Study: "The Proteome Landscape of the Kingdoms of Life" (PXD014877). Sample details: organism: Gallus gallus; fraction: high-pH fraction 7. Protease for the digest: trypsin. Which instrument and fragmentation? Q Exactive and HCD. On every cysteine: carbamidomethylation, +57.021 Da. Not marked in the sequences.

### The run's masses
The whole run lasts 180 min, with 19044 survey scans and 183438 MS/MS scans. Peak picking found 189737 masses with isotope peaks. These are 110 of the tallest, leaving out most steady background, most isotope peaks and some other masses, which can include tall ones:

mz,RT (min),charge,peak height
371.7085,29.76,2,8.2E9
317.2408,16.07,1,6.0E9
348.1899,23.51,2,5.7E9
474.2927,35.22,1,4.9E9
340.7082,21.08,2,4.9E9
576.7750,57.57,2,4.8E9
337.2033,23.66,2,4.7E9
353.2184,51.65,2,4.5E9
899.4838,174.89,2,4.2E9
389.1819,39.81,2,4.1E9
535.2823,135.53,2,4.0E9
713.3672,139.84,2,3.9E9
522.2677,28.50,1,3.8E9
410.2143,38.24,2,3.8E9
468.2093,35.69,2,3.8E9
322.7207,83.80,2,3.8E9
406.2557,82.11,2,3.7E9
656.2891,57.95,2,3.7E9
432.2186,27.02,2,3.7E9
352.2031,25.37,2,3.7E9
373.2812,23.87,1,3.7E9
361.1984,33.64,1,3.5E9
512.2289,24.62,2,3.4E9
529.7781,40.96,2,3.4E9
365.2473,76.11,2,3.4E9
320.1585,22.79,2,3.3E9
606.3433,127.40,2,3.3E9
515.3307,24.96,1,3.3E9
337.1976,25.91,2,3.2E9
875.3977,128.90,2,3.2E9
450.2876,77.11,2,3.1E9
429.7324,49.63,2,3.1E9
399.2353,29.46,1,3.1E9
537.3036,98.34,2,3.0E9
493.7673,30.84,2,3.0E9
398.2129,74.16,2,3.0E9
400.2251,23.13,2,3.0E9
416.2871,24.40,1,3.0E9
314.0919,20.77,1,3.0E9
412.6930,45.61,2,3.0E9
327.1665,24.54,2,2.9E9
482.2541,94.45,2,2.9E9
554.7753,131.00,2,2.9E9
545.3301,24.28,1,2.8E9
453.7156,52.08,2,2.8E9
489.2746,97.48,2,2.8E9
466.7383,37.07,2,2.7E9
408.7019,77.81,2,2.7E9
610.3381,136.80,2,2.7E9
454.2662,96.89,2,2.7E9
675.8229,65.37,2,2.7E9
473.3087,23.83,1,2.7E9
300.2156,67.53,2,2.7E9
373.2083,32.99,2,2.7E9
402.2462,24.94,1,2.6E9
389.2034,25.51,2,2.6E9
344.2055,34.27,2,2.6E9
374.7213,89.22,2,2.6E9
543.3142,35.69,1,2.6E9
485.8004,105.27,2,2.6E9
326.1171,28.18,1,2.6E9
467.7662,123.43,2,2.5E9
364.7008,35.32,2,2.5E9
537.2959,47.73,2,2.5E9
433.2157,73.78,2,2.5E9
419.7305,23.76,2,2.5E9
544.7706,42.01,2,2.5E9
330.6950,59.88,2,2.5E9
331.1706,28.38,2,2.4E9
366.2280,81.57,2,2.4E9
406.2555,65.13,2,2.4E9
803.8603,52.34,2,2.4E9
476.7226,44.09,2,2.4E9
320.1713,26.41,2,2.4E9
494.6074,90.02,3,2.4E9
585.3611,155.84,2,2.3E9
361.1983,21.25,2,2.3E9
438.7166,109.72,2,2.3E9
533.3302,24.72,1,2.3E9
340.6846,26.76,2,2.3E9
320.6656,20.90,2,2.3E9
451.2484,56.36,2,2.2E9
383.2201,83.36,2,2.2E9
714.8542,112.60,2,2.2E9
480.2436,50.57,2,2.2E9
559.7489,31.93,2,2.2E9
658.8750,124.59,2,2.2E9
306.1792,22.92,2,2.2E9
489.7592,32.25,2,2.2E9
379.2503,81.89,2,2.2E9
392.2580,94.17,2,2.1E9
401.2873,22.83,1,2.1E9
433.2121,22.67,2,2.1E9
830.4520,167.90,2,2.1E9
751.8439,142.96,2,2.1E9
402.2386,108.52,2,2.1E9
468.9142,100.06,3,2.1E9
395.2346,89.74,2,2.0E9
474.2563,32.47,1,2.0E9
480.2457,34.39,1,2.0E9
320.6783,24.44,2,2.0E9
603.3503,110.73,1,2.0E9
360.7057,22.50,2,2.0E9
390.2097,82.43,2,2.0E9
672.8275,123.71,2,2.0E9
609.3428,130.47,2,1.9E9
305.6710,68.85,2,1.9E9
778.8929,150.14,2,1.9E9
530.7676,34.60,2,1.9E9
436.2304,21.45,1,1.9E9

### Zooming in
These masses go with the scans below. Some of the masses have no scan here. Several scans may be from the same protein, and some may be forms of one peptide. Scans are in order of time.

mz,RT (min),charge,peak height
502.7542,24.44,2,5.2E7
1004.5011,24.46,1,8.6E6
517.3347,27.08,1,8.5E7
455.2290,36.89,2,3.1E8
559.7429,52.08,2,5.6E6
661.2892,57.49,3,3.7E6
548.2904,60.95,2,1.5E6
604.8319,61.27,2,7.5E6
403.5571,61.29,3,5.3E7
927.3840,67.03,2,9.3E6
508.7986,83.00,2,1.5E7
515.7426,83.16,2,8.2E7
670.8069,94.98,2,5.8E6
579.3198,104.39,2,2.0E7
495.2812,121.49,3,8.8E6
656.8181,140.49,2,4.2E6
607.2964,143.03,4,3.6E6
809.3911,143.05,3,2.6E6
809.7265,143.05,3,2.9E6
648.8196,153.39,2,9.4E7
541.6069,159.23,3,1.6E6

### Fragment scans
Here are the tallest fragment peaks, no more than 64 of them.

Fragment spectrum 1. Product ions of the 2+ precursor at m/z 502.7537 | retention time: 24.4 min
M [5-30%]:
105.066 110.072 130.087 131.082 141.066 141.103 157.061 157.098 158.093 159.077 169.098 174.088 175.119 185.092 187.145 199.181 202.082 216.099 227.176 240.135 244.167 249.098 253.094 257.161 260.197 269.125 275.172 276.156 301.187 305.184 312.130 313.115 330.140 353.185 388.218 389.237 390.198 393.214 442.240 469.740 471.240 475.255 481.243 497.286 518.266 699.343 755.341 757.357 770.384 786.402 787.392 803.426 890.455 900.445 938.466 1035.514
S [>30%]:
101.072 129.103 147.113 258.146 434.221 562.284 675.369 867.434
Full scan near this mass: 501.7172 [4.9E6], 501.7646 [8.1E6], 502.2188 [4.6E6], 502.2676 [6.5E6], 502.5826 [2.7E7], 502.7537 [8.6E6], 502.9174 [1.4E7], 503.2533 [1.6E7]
Annotated peaks: imm. Q at 101.072; y1-H2O at 129.103; y1-NH3 at 130.087; y1 at 147.113; a2 at 174.088; b2 at 202.082; y2 at 244.167; y3 at 301.187; b3-H2O at 312.130; b3-NH3 at 313.115; b3 at 330.140; y4 at 388.218; y8-H2O++ at 393.214; y5 at 475.255; y6 at 562.284; y7 at 675.369; y8-NH3 at 786.402; y8 at 803.426; y9 at 890.455
Suggested sequence: NSQLSSSGPK
Confidence: very high
Source protein: Protein VAC14 homolog (VAC14, Q5ZIW5)

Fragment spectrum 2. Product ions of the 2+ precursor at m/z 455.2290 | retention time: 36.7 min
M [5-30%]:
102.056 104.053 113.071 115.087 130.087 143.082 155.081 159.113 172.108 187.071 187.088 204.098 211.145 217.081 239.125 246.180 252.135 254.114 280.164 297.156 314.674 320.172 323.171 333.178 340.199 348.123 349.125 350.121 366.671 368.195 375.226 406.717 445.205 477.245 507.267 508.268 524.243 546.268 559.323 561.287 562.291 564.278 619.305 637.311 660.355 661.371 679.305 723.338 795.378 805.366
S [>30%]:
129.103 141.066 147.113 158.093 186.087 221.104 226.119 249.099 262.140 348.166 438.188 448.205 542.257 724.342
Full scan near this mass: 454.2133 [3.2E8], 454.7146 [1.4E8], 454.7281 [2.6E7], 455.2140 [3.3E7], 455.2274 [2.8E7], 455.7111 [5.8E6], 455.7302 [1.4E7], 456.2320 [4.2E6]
Annotated peaks: a2 at 115.087; b2 at 143.082; y2-H2O at 186.087; y2-NH3 at 187.071; y2 at 204.098; b4 at 297.156; a5 at 340.199; b5 at 368.195; y5 at 445.205; y6-H2O at 524.243; y6 at 542.257
Suggested sequence: AAPGAPPGSNA
Confidence: high
Source protein: Glycine N-acyltransferase-like protein (LOC107049269, A0A8V0ZMQ6)

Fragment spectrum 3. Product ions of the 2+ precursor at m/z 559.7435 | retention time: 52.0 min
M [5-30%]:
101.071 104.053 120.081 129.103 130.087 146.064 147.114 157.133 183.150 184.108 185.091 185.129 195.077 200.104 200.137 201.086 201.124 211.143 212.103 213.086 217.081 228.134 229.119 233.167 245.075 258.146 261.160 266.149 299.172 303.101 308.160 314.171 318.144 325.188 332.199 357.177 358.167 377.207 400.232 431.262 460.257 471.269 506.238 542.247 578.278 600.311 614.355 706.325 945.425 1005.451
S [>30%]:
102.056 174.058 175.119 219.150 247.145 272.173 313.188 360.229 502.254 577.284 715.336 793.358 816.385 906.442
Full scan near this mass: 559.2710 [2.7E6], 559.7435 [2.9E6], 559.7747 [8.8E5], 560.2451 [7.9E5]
Annotated peaks: imm. Q at 101.071; imm. E at 102.056; imm. M at 104.053; a1 at 146.064; b1 at 174.058; y1 at 175.119; y2 at 272.173; b2 at 303.101; y6++ at 358.167; y3 at 400.232; y4 at 471.269; y5 at 600.311; y6 at 715.336; y7 at 816.385; y8 at 945.425
Suggested sequence: [Acetyl]-METDEAQPR
Confidence: very high
Source protein: N-acylneuraminate cytidylyltransferase (CMAS, A0A8V0YA67)

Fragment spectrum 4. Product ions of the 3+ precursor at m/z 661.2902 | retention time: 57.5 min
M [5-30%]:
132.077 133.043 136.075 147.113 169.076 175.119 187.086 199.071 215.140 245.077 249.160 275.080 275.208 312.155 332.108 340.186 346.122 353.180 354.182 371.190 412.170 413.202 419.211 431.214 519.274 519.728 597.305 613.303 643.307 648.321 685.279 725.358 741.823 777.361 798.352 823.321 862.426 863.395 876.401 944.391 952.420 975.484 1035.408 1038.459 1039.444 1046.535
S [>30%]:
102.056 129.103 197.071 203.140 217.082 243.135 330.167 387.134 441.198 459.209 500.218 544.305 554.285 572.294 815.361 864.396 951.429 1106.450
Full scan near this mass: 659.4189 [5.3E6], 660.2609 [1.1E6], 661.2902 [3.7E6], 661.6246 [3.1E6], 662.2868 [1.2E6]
Annotated peaks: no ion series assigned
Suggested sequence: no peptide assigned

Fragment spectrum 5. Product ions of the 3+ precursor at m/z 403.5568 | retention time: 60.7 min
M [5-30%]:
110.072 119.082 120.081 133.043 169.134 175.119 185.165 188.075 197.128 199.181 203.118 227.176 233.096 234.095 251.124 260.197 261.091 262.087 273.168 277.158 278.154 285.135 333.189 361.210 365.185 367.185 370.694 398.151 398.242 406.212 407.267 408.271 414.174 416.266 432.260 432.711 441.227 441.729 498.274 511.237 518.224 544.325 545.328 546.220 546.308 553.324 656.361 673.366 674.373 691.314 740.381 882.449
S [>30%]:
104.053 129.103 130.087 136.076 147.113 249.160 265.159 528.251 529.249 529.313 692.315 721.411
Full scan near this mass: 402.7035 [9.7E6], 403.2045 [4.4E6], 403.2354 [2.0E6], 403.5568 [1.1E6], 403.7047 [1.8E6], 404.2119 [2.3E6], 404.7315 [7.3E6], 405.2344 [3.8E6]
Annotated peaks: imm. H at 110.072; imm. C(cam) at 133.043; y1 at 175.119; a2 at 199.181; b2 at 227.176; y6++ at 361.210; y3 at 416.266; y7-NH3++ at 432.711; y7++ at 441.227; y4 at 553.324; y6 at 721.411
Suggested sequence: ILTCPAHLQR
Confidence: very high
Source protein: Glycine N-acyltransferase-like protein (LOC107049269, A0A8V0ZMQ6)

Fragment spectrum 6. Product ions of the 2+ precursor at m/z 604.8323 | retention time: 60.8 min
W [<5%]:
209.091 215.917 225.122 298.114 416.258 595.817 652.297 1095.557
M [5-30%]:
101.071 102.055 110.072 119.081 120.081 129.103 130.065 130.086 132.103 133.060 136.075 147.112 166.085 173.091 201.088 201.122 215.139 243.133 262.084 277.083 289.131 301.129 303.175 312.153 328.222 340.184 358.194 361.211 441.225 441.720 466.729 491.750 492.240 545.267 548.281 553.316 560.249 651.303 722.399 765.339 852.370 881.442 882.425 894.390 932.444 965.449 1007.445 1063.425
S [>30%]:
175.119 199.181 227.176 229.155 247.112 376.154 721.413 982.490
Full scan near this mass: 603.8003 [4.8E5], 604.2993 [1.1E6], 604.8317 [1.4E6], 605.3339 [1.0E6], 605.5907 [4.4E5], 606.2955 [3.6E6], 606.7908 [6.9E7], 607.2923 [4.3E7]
Same neutral mass as scan 5, at another charge and at about the same time. Shared peaks include that scan's b2, y1, y3, y4, y6, y6++ and y7++.
Annotated peaks: imm. Q at 101.071; imm. H at 110.072; y1 at 175.119; a2 at 199.181; LT internal at 215.139; b2 at 227.176; TC internal at 262.084; y2 at 303.175; b3 at 328.222; y6++ at 361.211; y3 at 416.258; y7++ at 441.225; y8++ at 491.750; y9++ at 548.281; y4 at 553.316; precursor-H2O++ at 595.817; y6 at 721.413; y7 at 881.442; y8-NH3 at 965.449; y8 at 982.490; y9 at 1095.557
Suggested sequence: ILTCPAHLQR
Confidence: very high
Source protein: Glycine N-acyltransferase-like protein (LOC107049269, A0A8V0ZMQ6)

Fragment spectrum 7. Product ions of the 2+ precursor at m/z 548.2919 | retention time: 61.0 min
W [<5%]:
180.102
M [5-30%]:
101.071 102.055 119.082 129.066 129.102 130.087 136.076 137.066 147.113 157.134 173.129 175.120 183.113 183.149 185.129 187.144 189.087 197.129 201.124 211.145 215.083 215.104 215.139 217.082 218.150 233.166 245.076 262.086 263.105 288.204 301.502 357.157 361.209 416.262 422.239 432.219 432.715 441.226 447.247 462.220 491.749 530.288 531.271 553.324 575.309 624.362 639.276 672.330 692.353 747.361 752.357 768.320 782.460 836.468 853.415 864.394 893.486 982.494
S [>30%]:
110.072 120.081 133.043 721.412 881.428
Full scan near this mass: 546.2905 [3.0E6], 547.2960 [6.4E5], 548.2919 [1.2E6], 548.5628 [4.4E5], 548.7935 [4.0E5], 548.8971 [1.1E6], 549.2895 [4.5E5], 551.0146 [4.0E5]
Relative to scan 5, the neutral mass is about 113.08 Da lighter. The peaks in common include scan 5's y1, y3, y4, y6, y6++ and y7++.
Annotated peaks: imm. Q at 101.071; imm. H at 110.072; imm. C(cam) at 133.043; y1 at 175.120; a2 at 187.144; b2-H2O at 197.129; b2 at 215.139; b3-H2O at 357.157; y6++ at 361.209; y3 at 416.262; y7-NH3++ at 432.715; y7++ at 441.226; y8++ at 491.749; y4 at 553.324; y5 at 624.362; y6 at 721.412; y8 at 982.494
Suggested sequence: LTCPAHLQR
Confidence: very high
Source protein: Glycine N-acyltransferase-like protein (LOC107049269, A0A8V0ZMQ6)

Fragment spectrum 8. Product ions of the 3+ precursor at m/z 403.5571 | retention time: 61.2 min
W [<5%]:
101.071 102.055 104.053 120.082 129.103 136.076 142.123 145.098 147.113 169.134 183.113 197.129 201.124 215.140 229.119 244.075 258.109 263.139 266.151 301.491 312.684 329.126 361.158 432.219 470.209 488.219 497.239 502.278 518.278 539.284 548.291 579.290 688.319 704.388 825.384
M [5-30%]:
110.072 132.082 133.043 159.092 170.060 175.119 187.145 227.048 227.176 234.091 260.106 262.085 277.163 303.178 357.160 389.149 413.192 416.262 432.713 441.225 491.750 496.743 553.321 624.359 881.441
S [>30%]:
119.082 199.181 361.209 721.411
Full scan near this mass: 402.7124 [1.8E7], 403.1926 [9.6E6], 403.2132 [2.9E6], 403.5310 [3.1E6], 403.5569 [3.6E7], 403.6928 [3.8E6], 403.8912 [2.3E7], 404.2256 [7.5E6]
The same neutral mass as scan 6, in a different charge state and at about the same time. Recurring here: scan 6's y3, y4, y6, y6++, y7, y7++, y8++ and y9++.
Annotated peaks: imm. Q at 101.071; imm. H at 110.072; imm. C(cam) at 133.043; y1 at 175.119; LT-CO internal at 187.145; LT-H2O internal at 197.129; a2 at 199.181; LT internal at 215.140; b2 at 227.176; TC-CO internal at 234.091; TC-H2O internal at 244.075; TC internal at 262.085; y4++ at 277.163; y2 at 303.178; y5++ at 312.684; CPA internal at 329.126; y6++ at 361.209; y3 at 416.262; y7-NH3++ at 432.713; y7++ at 441.225; y8++ at 491.750; y9-H2O++ at 539.284; y9++ at 548.291; y4 at 553.321; y5 at 624.359; y6-NH3 at 704.388; y6 at 721.411; y7 at 881.441
Suggested sequence: ILTCPAHLQR
Confidence: very high
Source protein: Glycine N-acyltransferase-like protein (LOC107049269, A0A8V0ZMQ6)

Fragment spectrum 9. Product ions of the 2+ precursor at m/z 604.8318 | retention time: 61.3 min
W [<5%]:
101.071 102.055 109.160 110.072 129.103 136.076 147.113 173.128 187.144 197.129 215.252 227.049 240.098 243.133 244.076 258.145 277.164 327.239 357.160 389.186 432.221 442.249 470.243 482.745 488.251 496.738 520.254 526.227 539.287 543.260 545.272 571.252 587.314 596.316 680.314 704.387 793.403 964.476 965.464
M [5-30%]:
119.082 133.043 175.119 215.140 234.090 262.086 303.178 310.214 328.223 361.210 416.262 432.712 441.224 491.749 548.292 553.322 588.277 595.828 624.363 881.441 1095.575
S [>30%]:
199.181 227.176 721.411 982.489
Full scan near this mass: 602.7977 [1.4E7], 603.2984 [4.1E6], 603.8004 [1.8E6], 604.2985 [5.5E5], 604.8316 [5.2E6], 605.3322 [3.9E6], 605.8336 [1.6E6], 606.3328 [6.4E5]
Same neutral mass as scan 8, at another charge and at about the same time. Shared peaks include that scan's y4, y5, y6, y6++, y7, y7++, y8++ and y9++.
Annotated peaks: imm. Q at 101.071; imm. H at 110.072; imm. C(cam) at 133.043; y1 at 175.119; LT-CO internal at 187.144; LT-H2O internal at 197.129; a2 at 199.181; LT internal at 215.140; b2 at 227.176; TC-CO internal at 234.090; TC-H2O internal at 244.076; TC internal at 262.086; y2 at 303.178; b3-H2O at 310.214; b3 at 328.223; y6++ at 361.210; y3 at 416.262; y7-NH3++ at 432.712; y7++ at 441.224; b4-H2O at 470.243; y8-H2O++ at 482.745; b4 at 488.251; y8++ at 491.749; y9-H2O++ at 539.287; y9++ at 548.292; y4 at 553.322; precursor-H2O++ at 595.828; precursor-NH3++ at 596.316; y5 at 624.363; y6-NH3 at 704.387; y6 at 721.411; b7 at 793.403; y7 at 881.441; y8-H2O at 964.476; y8-NH3 at 965.464; y8 at 982.489; y9 at 1095.575
Suggested sequence: ILTCPAHLQR
Confidence: very high
Source protein: Glycine N-acyltransferase-like protein (LOC107049269, A0A8V0ZMQ6)

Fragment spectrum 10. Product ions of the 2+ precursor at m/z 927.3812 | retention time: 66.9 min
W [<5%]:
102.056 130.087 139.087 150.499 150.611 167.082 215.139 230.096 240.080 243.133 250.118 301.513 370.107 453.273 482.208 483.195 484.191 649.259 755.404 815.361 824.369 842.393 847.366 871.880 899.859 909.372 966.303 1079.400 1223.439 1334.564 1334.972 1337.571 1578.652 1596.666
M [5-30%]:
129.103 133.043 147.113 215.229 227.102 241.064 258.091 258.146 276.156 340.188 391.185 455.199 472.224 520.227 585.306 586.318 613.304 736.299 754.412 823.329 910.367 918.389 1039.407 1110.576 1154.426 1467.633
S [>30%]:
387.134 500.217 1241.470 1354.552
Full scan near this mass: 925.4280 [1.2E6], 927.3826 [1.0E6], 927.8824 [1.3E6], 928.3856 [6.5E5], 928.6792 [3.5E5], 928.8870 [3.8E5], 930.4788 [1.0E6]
Annotated peaks: no ion series assigned
Suggested sequence: no confident match

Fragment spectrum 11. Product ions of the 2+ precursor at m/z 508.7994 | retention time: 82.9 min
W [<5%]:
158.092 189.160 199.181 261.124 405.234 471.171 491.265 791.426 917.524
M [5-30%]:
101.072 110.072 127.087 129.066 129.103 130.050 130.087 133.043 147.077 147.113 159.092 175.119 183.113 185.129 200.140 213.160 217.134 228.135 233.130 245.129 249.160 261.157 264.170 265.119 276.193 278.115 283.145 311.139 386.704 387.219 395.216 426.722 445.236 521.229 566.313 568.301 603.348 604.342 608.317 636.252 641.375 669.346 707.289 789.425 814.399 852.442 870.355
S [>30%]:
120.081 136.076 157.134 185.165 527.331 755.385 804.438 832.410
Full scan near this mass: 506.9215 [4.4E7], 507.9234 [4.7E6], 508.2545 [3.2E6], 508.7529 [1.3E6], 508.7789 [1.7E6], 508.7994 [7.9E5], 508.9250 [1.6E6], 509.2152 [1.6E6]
Annotated peaks: imm. Y at 136.076; y1-NH3 at 158.092; y1 at 175.119; a2 at 185.165; b2 at 213.160; y5++ at 264.170; y5 at 527.331; y6 at 641.375; y7 at 804.438; y8 at 917.524
Suggested sequence: VLYNPALAR
Confidence: very high
Source protein: Glycine N-acyltransferase-like protein (LOC107049269, A0A8V0ZMQ6)

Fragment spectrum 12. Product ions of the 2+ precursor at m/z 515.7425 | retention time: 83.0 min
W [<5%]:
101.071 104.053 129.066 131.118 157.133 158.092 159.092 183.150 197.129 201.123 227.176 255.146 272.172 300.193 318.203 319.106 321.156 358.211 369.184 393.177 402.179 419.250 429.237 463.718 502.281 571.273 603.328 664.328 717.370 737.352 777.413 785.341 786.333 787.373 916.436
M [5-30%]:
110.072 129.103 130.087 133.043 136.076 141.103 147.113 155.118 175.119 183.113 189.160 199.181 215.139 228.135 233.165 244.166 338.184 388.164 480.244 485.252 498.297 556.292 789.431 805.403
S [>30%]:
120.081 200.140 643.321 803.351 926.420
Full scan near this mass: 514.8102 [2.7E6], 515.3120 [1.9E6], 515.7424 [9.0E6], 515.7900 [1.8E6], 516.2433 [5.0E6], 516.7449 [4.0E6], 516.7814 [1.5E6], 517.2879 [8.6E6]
Annotated peaks: imm. F at 120.081; imm. C(cam) at 133.043; imm. Y at 136.076; y1-NH3 at 158.092; y1 at 175.119; a2 at 200.140; b2 at 228.135; CSA internal at 319.106; y2-NH3 at 321.156; y2 at 338.184; b3 at 388.164; y6-H2O++ at 393.177; y6++ at 402.179; y3 at 485.252; y4 at 556.292; y5 at 643.321; y6-H2O at 785.341; y6 at 803.351; y7 at 916.436
Suggested sequence: NLCSAFYR
Confidence: very high
Source protein: Glycine N-acyltransferase-like protein (LOC107049269, A0A8V0ZMQ6)

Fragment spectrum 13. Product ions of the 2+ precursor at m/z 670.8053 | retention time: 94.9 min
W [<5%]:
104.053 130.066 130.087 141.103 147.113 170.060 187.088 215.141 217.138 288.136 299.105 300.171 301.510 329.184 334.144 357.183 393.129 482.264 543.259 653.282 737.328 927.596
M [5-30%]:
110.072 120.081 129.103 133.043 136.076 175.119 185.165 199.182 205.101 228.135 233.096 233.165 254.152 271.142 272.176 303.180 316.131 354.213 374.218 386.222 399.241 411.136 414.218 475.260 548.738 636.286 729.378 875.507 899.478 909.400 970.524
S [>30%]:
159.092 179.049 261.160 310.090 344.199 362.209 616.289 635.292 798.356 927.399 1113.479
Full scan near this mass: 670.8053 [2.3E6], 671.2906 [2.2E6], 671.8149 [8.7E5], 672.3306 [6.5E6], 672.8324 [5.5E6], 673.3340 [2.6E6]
Annotated peaks: imm. C(cam) at 133.043; imm. Y at 136.076; imm. W at 159.092; y1 at 175.119; b3 at 228.135; LW-CO internal at 272.176; WE-CO internal at 288.136; LW internal at 300.171; y3 at 303.180; WE internal at 316.131; y4-NH3 at 357.183; y4 at 374.218; a4 at 386.222; b4 at 414.218; y5 at 475.260; b5 at 543.259; y9-NH3++ at 548.738; y6 at 635.292; y7 at 798.356; y8-H2O at 909.400; y8 at 927.399; y9 at 1113.479
Suggested sequence: GGLWEYCTAGAR
Confidence: very high
Source protein: [Protein ADP-ribosylarginine] hydrolase (ADPRHL, A0A8V1A0L7)

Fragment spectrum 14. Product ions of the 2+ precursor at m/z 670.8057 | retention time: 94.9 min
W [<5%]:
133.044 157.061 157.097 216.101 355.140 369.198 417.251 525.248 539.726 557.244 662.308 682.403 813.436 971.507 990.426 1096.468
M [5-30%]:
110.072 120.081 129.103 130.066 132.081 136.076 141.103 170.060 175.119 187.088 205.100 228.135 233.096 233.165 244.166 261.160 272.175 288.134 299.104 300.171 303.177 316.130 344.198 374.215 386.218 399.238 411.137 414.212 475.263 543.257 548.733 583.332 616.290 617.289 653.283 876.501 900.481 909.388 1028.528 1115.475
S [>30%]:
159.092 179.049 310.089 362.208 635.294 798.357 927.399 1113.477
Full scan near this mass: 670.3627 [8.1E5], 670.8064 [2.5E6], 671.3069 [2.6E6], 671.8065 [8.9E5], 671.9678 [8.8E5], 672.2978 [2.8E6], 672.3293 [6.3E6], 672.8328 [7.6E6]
The same precursor as scan 13 and at about the same time. The peaks in common include scan 13's y1, y3, y4, y5, y6, y7, y8 and y9.
Annotated peaks: imm. C(cam) at 133.044; imm. Y at 136.076; imm. W at 159.092; y1 at 175.119; b3 at 228.135; LW-CO internal at 272.175; WE-CO internal at 288.134; LW internal at 300.171; y3 at 303.177; WE internal at 316.130; y4 at 374.215; a4 at 386.218; b4 at 414.212; y5 at 475.263; b5-H2O at 525.248; b5 at 543.257; y9-NH3++ at 548.733; y9++ at 557.244; y6 at 635.294; y7 at 798.357; y8-H2O at 909.388; y8 at 927.399; y9 at 1113.477
Suggested sequence: GGLWEYCTAGAR
Confidence: very high
Source protein: [Protein ADP-ribosylarginine] hydrolase (ADPRHL, A0A8V1A0L7)

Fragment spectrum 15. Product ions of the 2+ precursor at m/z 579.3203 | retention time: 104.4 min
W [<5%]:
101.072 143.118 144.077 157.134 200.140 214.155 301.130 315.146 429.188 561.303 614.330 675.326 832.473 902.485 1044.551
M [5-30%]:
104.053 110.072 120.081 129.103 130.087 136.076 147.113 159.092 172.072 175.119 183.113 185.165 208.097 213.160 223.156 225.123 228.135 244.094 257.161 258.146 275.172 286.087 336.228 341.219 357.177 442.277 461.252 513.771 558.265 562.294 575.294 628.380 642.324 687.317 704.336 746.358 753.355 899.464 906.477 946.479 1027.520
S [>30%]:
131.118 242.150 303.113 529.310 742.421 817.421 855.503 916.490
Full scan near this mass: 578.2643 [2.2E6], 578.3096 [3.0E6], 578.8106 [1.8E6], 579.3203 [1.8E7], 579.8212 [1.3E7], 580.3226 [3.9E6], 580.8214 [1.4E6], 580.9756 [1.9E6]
Annotated peaks: imm. Q at 101.072; y1-H2O at 129.103; y1-NH3 at 130.087; y1 at 147.113; imm. W at 159.092; VL-CO internal at 185.165; QV-CO internal at 200.140; VL internal at 213.160; a2 at 214.155; b2-NH3 at 225.123; QV internal at 228.135; b2 at 242.150; EN internal at 244.094; y2-H2O at 257.161; y2-NH3 at 258.146; y2 at 275.172; NW internal at 301.130; WQ internal at 315.146; b3 at 341.219; LEN internal at 357.177; NWQ internal at 429.188; y3 at 461.252; y8-H2O++ at 513.771; y4-NH3 at 558.265; y4 at 575.294; y5 at 704.336; y6 at 817.421; y7-NH3 at 899.464; y7 at 916.490; y8-NH3 at 1027.520; y8 at 1044.551
Suggested sequence: LQVLENWQK
Confidence: very high
Source protein: N-acylneuraminate cytidylyltransferase (CMAS, A0A8V0YA67)

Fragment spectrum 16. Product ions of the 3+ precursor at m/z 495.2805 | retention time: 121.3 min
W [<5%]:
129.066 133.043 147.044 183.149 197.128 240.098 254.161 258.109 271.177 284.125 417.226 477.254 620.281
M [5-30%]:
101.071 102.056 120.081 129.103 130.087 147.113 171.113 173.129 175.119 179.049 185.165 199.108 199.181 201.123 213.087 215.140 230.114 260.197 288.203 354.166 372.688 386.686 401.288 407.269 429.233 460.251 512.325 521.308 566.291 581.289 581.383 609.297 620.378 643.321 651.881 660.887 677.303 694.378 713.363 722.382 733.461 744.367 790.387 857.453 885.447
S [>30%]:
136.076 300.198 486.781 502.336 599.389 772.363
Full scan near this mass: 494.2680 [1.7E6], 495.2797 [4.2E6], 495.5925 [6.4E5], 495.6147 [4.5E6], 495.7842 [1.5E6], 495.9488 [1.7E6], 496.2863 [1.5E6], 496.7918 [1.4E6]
Annotated peaks: imm. E at 102.056; imm. Y at 136.076; PT-CO internal at 171.113; y1 at 175.119; TL-H2O internal at 197.128; PT internal at 199.108; TL internal at 215.140; PR internal at 254.161; y2-NH3 at 271.177; y2 at 288.203; y5++ at 300.198; b6++ at 386.686; y3 at 401.288; b3 at 417.226; y4 at 502.336; y5-H2O at 581.383; y5 at 599.389; PRPEE internal at 609.297; b5 at 643.321; y11-H2O++ at 651.881; y11++ at 660.887; PRPEEL internal at 722.382; a6 at 744.367; b6 at 772.363; a7 at 857.453; b7 at 885.447
Suggested sequence: YPRPEELPTLIR
Confidence: very high
Source protein: [Protein ADP-ribosylarginine] hydrolase (ADPRHL, A0A8V1A0L7)

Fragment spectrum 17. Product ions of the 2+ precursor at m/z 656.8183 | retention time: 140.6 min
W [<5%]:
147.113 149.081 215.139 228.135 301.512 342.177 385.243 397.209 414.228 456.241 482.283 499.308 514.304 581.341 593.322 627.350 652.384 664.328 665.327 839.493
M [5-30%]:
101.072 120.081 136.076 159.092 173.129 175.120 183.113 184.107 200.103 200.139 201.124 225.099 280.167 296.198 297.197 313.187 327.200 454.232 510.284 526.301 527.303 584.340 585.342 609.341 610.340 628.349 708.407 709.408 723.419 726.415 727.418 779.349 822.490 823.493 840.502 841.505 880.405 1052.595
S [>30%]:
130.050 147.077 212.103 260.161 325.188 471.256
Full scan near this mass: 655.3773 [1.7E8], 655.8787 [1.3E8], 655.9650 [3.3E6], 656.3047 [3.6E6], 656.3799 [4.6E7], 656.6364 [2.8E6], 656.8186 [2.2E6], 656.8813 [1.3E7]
Annotated peaks: imm. F at 120.081; y1 at 147.113; y5 at 593.322
Suggested sequence: M[Oxidation]CEVALGEFLK
Confidence: low
Source protein: Protein VAC14 homolog (VAC14, Q5ZIW5), if the peptide is right

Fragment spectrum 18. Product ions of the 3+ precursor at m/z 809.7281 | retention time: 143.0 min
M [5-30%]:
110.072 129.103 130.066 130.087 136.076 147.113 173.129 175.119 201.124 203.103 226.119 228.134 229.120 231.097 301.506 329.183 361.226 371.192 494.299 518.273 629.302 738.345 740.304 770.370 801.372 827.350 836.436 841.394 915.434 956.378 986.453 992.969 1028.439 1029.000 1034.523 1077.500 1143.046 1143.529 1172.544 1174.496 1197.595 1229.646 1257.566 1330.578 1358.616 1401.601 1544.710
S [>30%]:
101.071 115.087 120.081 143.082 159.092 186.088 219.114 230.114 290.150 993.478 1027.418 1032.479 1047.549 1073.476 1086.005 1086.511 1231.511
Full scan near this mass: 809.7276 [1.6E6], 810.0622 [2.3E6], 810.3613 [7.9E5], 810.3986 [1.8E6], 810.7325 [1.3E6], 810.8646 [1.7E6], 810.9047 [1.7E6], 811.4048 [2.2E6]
Annotated peaks: imm. H at 110.072; a2 at 115.087; imm. F at 120.081; y1-H2O at 129.103; y2-NH3++ at 130.066; y1-NH3 at 130.087; b2 at 143.082; y1 at 147.113; imm. W at 159.092; AGV internal at 228.134; b4 at 371.192; y4 at 518.273; y6 at 770.370; y14++ at 841.394; y8 at 986.453; y17++ at 992.969; y17++ 13C at 993.478; y9 at 1073.476; y19-NH3++ at 1077.500; y19++ at 1086.005; y19++ 13C at 1086.511; y10 at 1172.544; y11 at 1358.616; y13 at 1544.710
Suggested sequence: AAIDAGVFHSVWVSTDHDEIEK as its M+1 isotope
Confidence: very high
Source protein: N-acylneuraminate cytidylyltransferase (CMAS, A0A8V0YA67)

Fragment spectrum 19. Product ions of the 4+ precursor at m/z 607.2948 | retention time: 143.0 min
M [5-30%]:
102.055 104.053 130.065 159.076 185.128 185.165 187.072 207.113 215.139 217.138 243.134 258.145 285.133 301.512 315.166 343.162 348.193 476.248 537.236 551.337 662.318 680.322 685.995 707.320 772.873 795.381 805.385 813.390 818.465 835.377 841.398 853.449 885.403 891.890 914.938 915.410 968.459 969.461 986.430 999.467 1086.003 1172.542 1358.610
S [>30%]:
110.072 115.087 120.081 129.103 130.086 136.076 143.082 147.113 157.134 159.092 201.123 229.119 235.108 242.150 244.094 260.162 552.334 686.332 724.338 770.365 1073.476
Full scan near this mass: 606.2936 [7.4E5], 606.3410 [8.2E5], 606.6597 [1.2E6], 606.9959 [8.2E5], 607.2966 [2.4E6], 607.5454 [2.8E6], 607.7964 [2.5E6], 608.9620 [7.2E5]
Annotated peaks: imm. E at 102.055; imm. H at 110.072; a2 at 115.087; imm. F at 120.081; y1-H2O at 129.103; y1-NH3 at 130.086; b2 at 143.082; y1 at 147.113; AI-CO internal at 157.134; DA-CO internal at 159.076; imm. W at 159.092; AI internal at 185.128; DA internal at 187.072; ID-CO internal at 201.123; EI-CO internal at 215.139; ID internal at 229.119; EI internal at 243.134; DAG internal at 244.094; y2-H2O at 258.145; FH internal at 285.133; DAGV internal at 343.162; y9++ at 537.236; y17+++ at 662.318; y18+++ at 685.995; y18+++ 13C at 686.332; y19+++ at 724.338; y6 at 770.365; y13++ at 772.873; y14++ at 841.398; y7 at 885.403; y15++ at 914.938; b10 at 969.461; y8 at 986.430; y9 at 1073.476; y19++ at 1086.003; y10 at 1172.542; y11 at 1358.610
Suggested sequence: AAIDAGVFHSVWVSTDHDEIEK
Confidence: very high
Source protein: N-acylneuraminate cytidylyltransferase (CMAS, A0A8V0YA67)

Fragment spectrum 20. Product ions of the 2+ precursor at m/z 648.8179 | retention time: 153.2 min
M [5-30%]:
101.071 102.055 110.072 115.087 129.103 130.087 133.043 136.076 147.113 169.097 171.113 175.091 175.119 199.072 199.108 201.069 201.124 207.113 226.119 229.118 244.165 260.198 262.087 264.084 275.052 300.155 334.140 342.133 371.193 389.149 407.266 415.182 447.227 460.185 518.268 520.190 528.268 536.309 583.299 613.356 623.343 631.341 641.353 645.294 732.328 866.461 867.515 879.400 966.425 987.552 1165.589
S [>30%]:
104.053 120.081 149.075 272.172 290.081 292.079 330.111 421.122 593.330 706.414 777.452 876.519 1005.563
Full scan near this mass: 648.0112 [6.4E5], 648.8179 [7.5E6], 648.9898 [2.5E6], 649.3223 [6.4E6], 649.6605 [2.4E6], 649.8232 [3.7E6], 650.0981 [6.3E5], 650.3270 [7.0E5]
Annotated peaks: imm. E at 102.055; imm. M at 104.053; imm. F at 120.081; y1-H2O at 129.103; y1-NH3 at 130.087; imm. C(cam) at 133.043; y1 at 147.113; VA internal at 171.113; EV-CO internal at 201.124; EV internal at 229.118; y2 at 260.198; CE-CO internal at 262.087; a2 at 264.084; CE internal at 290.081; b2 at 292.079; GEF internal at 334.140; ALGE internal at 371.193; CEV internal at 389.149; y3 at 407.266; b3 at 421.122; LGEF internal at 447.227; CEVA internal at 460.185; b4 at 520.190; y4 at 536.309; y10++ at 583.299; y5 at 593.330; y6 at 706.414; y7 at 777.452; y8 at 876.519; y9-H2O at 987.552; y9 at 1005.563; y10 at 1165.589
Suggested sequence: MCEVALGEFLK
Confidence: very high
Source protein: Protein VAC14 homolog (VAC14, Q5ZIW5)
Looks chimeric with: TPTDILPQISFSGSNDPR, charge 3, m/z 648.99; its peaks: y1 at 175.119; b2 at 199.108; y2 at 272.172; b3 at 300.155; b4 at 415.182; b5 at 528.268; b6 at 641.353; y6 at 645.294; y7 at 732.328; b8 at 866.461; y8 at 879.400; y9 at 966.425

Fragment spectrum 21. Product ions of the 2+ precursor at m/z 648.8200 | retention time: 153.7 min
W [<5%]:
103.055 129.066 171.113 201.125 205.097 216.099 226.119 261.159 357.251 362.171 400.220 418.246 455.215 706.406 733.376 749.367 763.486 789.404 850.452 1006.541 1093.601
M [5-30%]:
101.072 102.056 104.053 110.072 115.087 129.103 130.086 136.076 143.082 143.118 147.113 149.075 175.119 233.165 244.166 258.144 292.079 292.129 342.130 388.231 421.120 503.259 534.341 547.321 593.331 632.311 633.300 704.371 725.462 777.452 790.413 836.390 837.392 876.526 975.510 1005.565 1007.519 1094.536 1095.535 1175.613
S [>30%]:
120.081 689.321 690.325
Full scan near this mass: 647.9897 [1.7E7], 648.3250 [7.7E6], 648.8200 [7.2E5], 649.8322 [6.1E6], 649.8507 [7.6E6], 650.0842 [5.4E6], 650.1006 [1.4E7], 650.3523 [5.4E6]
Same precursor as scan 20. The peaks in common include that scan's b2, b3, y1, y5, y6, y7, y8 and y9.
Annotated peaks: imm. E at 102.056; imm. M at 104.053; imm. F at 120.081; y1-H2O at 129.103; y1-NH3 at 130.086; y1 at 147.113; b2 at 292.079; b3 at 421.120; y5 at 593.331; y6 at 706.406; y7 at 777.452; y8 at 876.526; y9 at 1005.565
Suggested sequence: MCEVALGEFLK
Confidence: very high
Source protein: Protein VAC14 homolog (VAC14, Q5ZIW5)
Looks chimeric with: AASGLYQGVSGLFGEDNVR, charge 3, m/z 647.32; its peaks: b2 at 143.082; y1 at 175.119; y3 at 388.231; b5 at 400.220; y4 at 503.259; y6 at 689.321; y7 at 836.390

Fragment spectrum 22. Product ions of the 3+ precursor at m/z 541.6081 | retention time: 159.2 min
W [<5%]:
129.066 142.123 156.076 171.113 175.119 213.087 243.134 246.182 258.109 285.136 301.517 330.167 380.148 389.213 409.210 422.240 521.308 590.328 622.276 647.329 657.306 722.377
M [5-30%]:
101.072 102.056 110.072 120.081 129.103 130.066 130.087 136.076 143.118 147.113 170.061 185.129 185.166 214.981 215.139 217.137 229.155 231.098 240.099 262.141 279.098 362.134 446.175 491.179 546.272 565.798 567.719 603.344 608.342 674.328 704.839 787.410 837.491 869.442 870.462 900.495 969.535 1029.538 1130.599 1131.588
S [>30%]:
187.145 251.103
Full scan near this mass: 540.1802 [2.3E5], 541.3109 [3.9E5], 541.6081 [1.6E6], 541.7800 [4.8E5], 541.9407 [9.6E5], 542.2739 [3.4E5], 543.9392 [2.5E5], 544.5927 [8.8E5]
Annotated peaks: imm. Q at 101.072; imm. E at 102.056; imm. H at 110.072; imm. F at 120.081; y1-H2O at 129.103; y1-NH3 at 130.087; imm. Y at 136.076; y1 at 147.113; a2 at 187.145; TE-H2O internal at 213.087; b2 at 215.139; TE internal at 231.098; EL internal at 243.134; DY-CO internal at 251.103; y2 at 262.141; DY internal at 279.098; HF internal at 285.136; b3 at 330.167; DYT-H2O internal at 362.134; DYT internal at 380.148; y3 at 409.210; y4 at 546.272; y9++ at 565.798; y10++ at 647.329; y5-NH3 at 657.306; y5 at 674.328; y11++ at 704.839; y6 at 787.410; y7 at 900.495; y8 at 1029.538
Suggested sequence: TIDYTELLQHFDK
Confidence: very high
Source protein: Protein VAC14 homolog (VAC14, Q5ZIW5)

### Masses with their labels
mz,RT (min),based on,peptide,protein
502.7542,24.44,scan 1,NSQLSSSGPK,VAC14
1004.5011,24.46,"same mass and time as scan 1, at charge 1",NSQLSSSGPK,VAC14
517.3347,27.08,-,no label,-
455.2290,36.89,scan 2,AAPGAPPGSNA,Glycine N-acyltransferase-like protein (A0A8V0ZMQ6)
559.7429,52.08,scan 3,[Acetyl]-METDEAQPR,CMAS
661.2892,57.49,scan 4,no label,-
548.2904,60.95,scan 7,LTCPAHLQR,Glycine N-acyltransferase-like protein (A0A8V0ZMQ6)
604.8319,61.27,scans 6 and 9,ILTCPAHLQR,Glycine N-acyltransferase-like protein (A0A8V0ZMQ6)
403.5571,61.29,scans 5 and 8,ILTCPAHLQR,Glycine N-acyltransferase-like protein (A0A8V0ZMQ6)
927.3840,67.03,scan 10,no label,-
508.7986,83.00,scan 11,VLYNPALAR,Glycine N-acyltransferase-like protein (A0A8V0ZMQ6)
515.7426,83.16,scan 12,NLCSAFYR,Glycine N-acyltransferase-like protein (A0A8V0ZMQ6)
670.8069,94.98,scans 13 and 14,GGLWEYCTAGAR,ADPRHL
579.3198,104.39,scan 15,LQVLENWQK,CMAS
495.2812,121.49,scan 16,YPRPEELPTLIR,ADPRHL
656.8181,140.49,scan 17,M[Oxidation]CEVALGEFLK (uncertain),"VAC14, if the peptide is right"
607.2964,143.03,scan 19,AAIDAGVFHSVWVSTDHDEIEK,CMAS
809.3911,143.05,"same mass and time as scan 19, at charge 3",AAIDAGVFHSVWVSTDHDEIEK,CMAS
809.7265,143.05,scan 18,AAIDAGVFHSVWVSTDHDEIEK as its M+1 isotope,CMAS
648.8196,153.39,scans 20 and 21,MCEVALGEFLK,VAC14
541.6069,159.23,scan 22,TIDYTELLQHFDK,VAC14

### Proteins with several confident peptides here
- Scans 1, 20, 21 and 22: 3 peptides of Protein VAC14 homolog (VAC14, Q5ZIW5). These scans cover residues 235-245, 501-510 and 743-755 of its 780 residues. Scan 17 may belong here too.
- Scans 2, 5, 6, 7, 8, 9, 11 and 12: 5 peptides of Glycine N-acyltransferase-like protein (LOC107049269, A0A8V0ZMQ6). These scans cover residues 3-12, 71-78 and 326-345 of its 345 residues.
- Scans 3, 15, 18 and 19: 3 peptides of N-acylneuraminate cytidylyltransferase (CMAS, A0A8V0YA67). These scans cover residues 1-9, 45-66 and 317-325 of its 414 residues.
- Scans 13, 14 and 16: 2 peptides of [Protein ADP-ribosylarginine] hydrolase (ADPRHL, A0A8V1A0L7). These scans cover residues 143-154 and 263-274 of its 441 residues.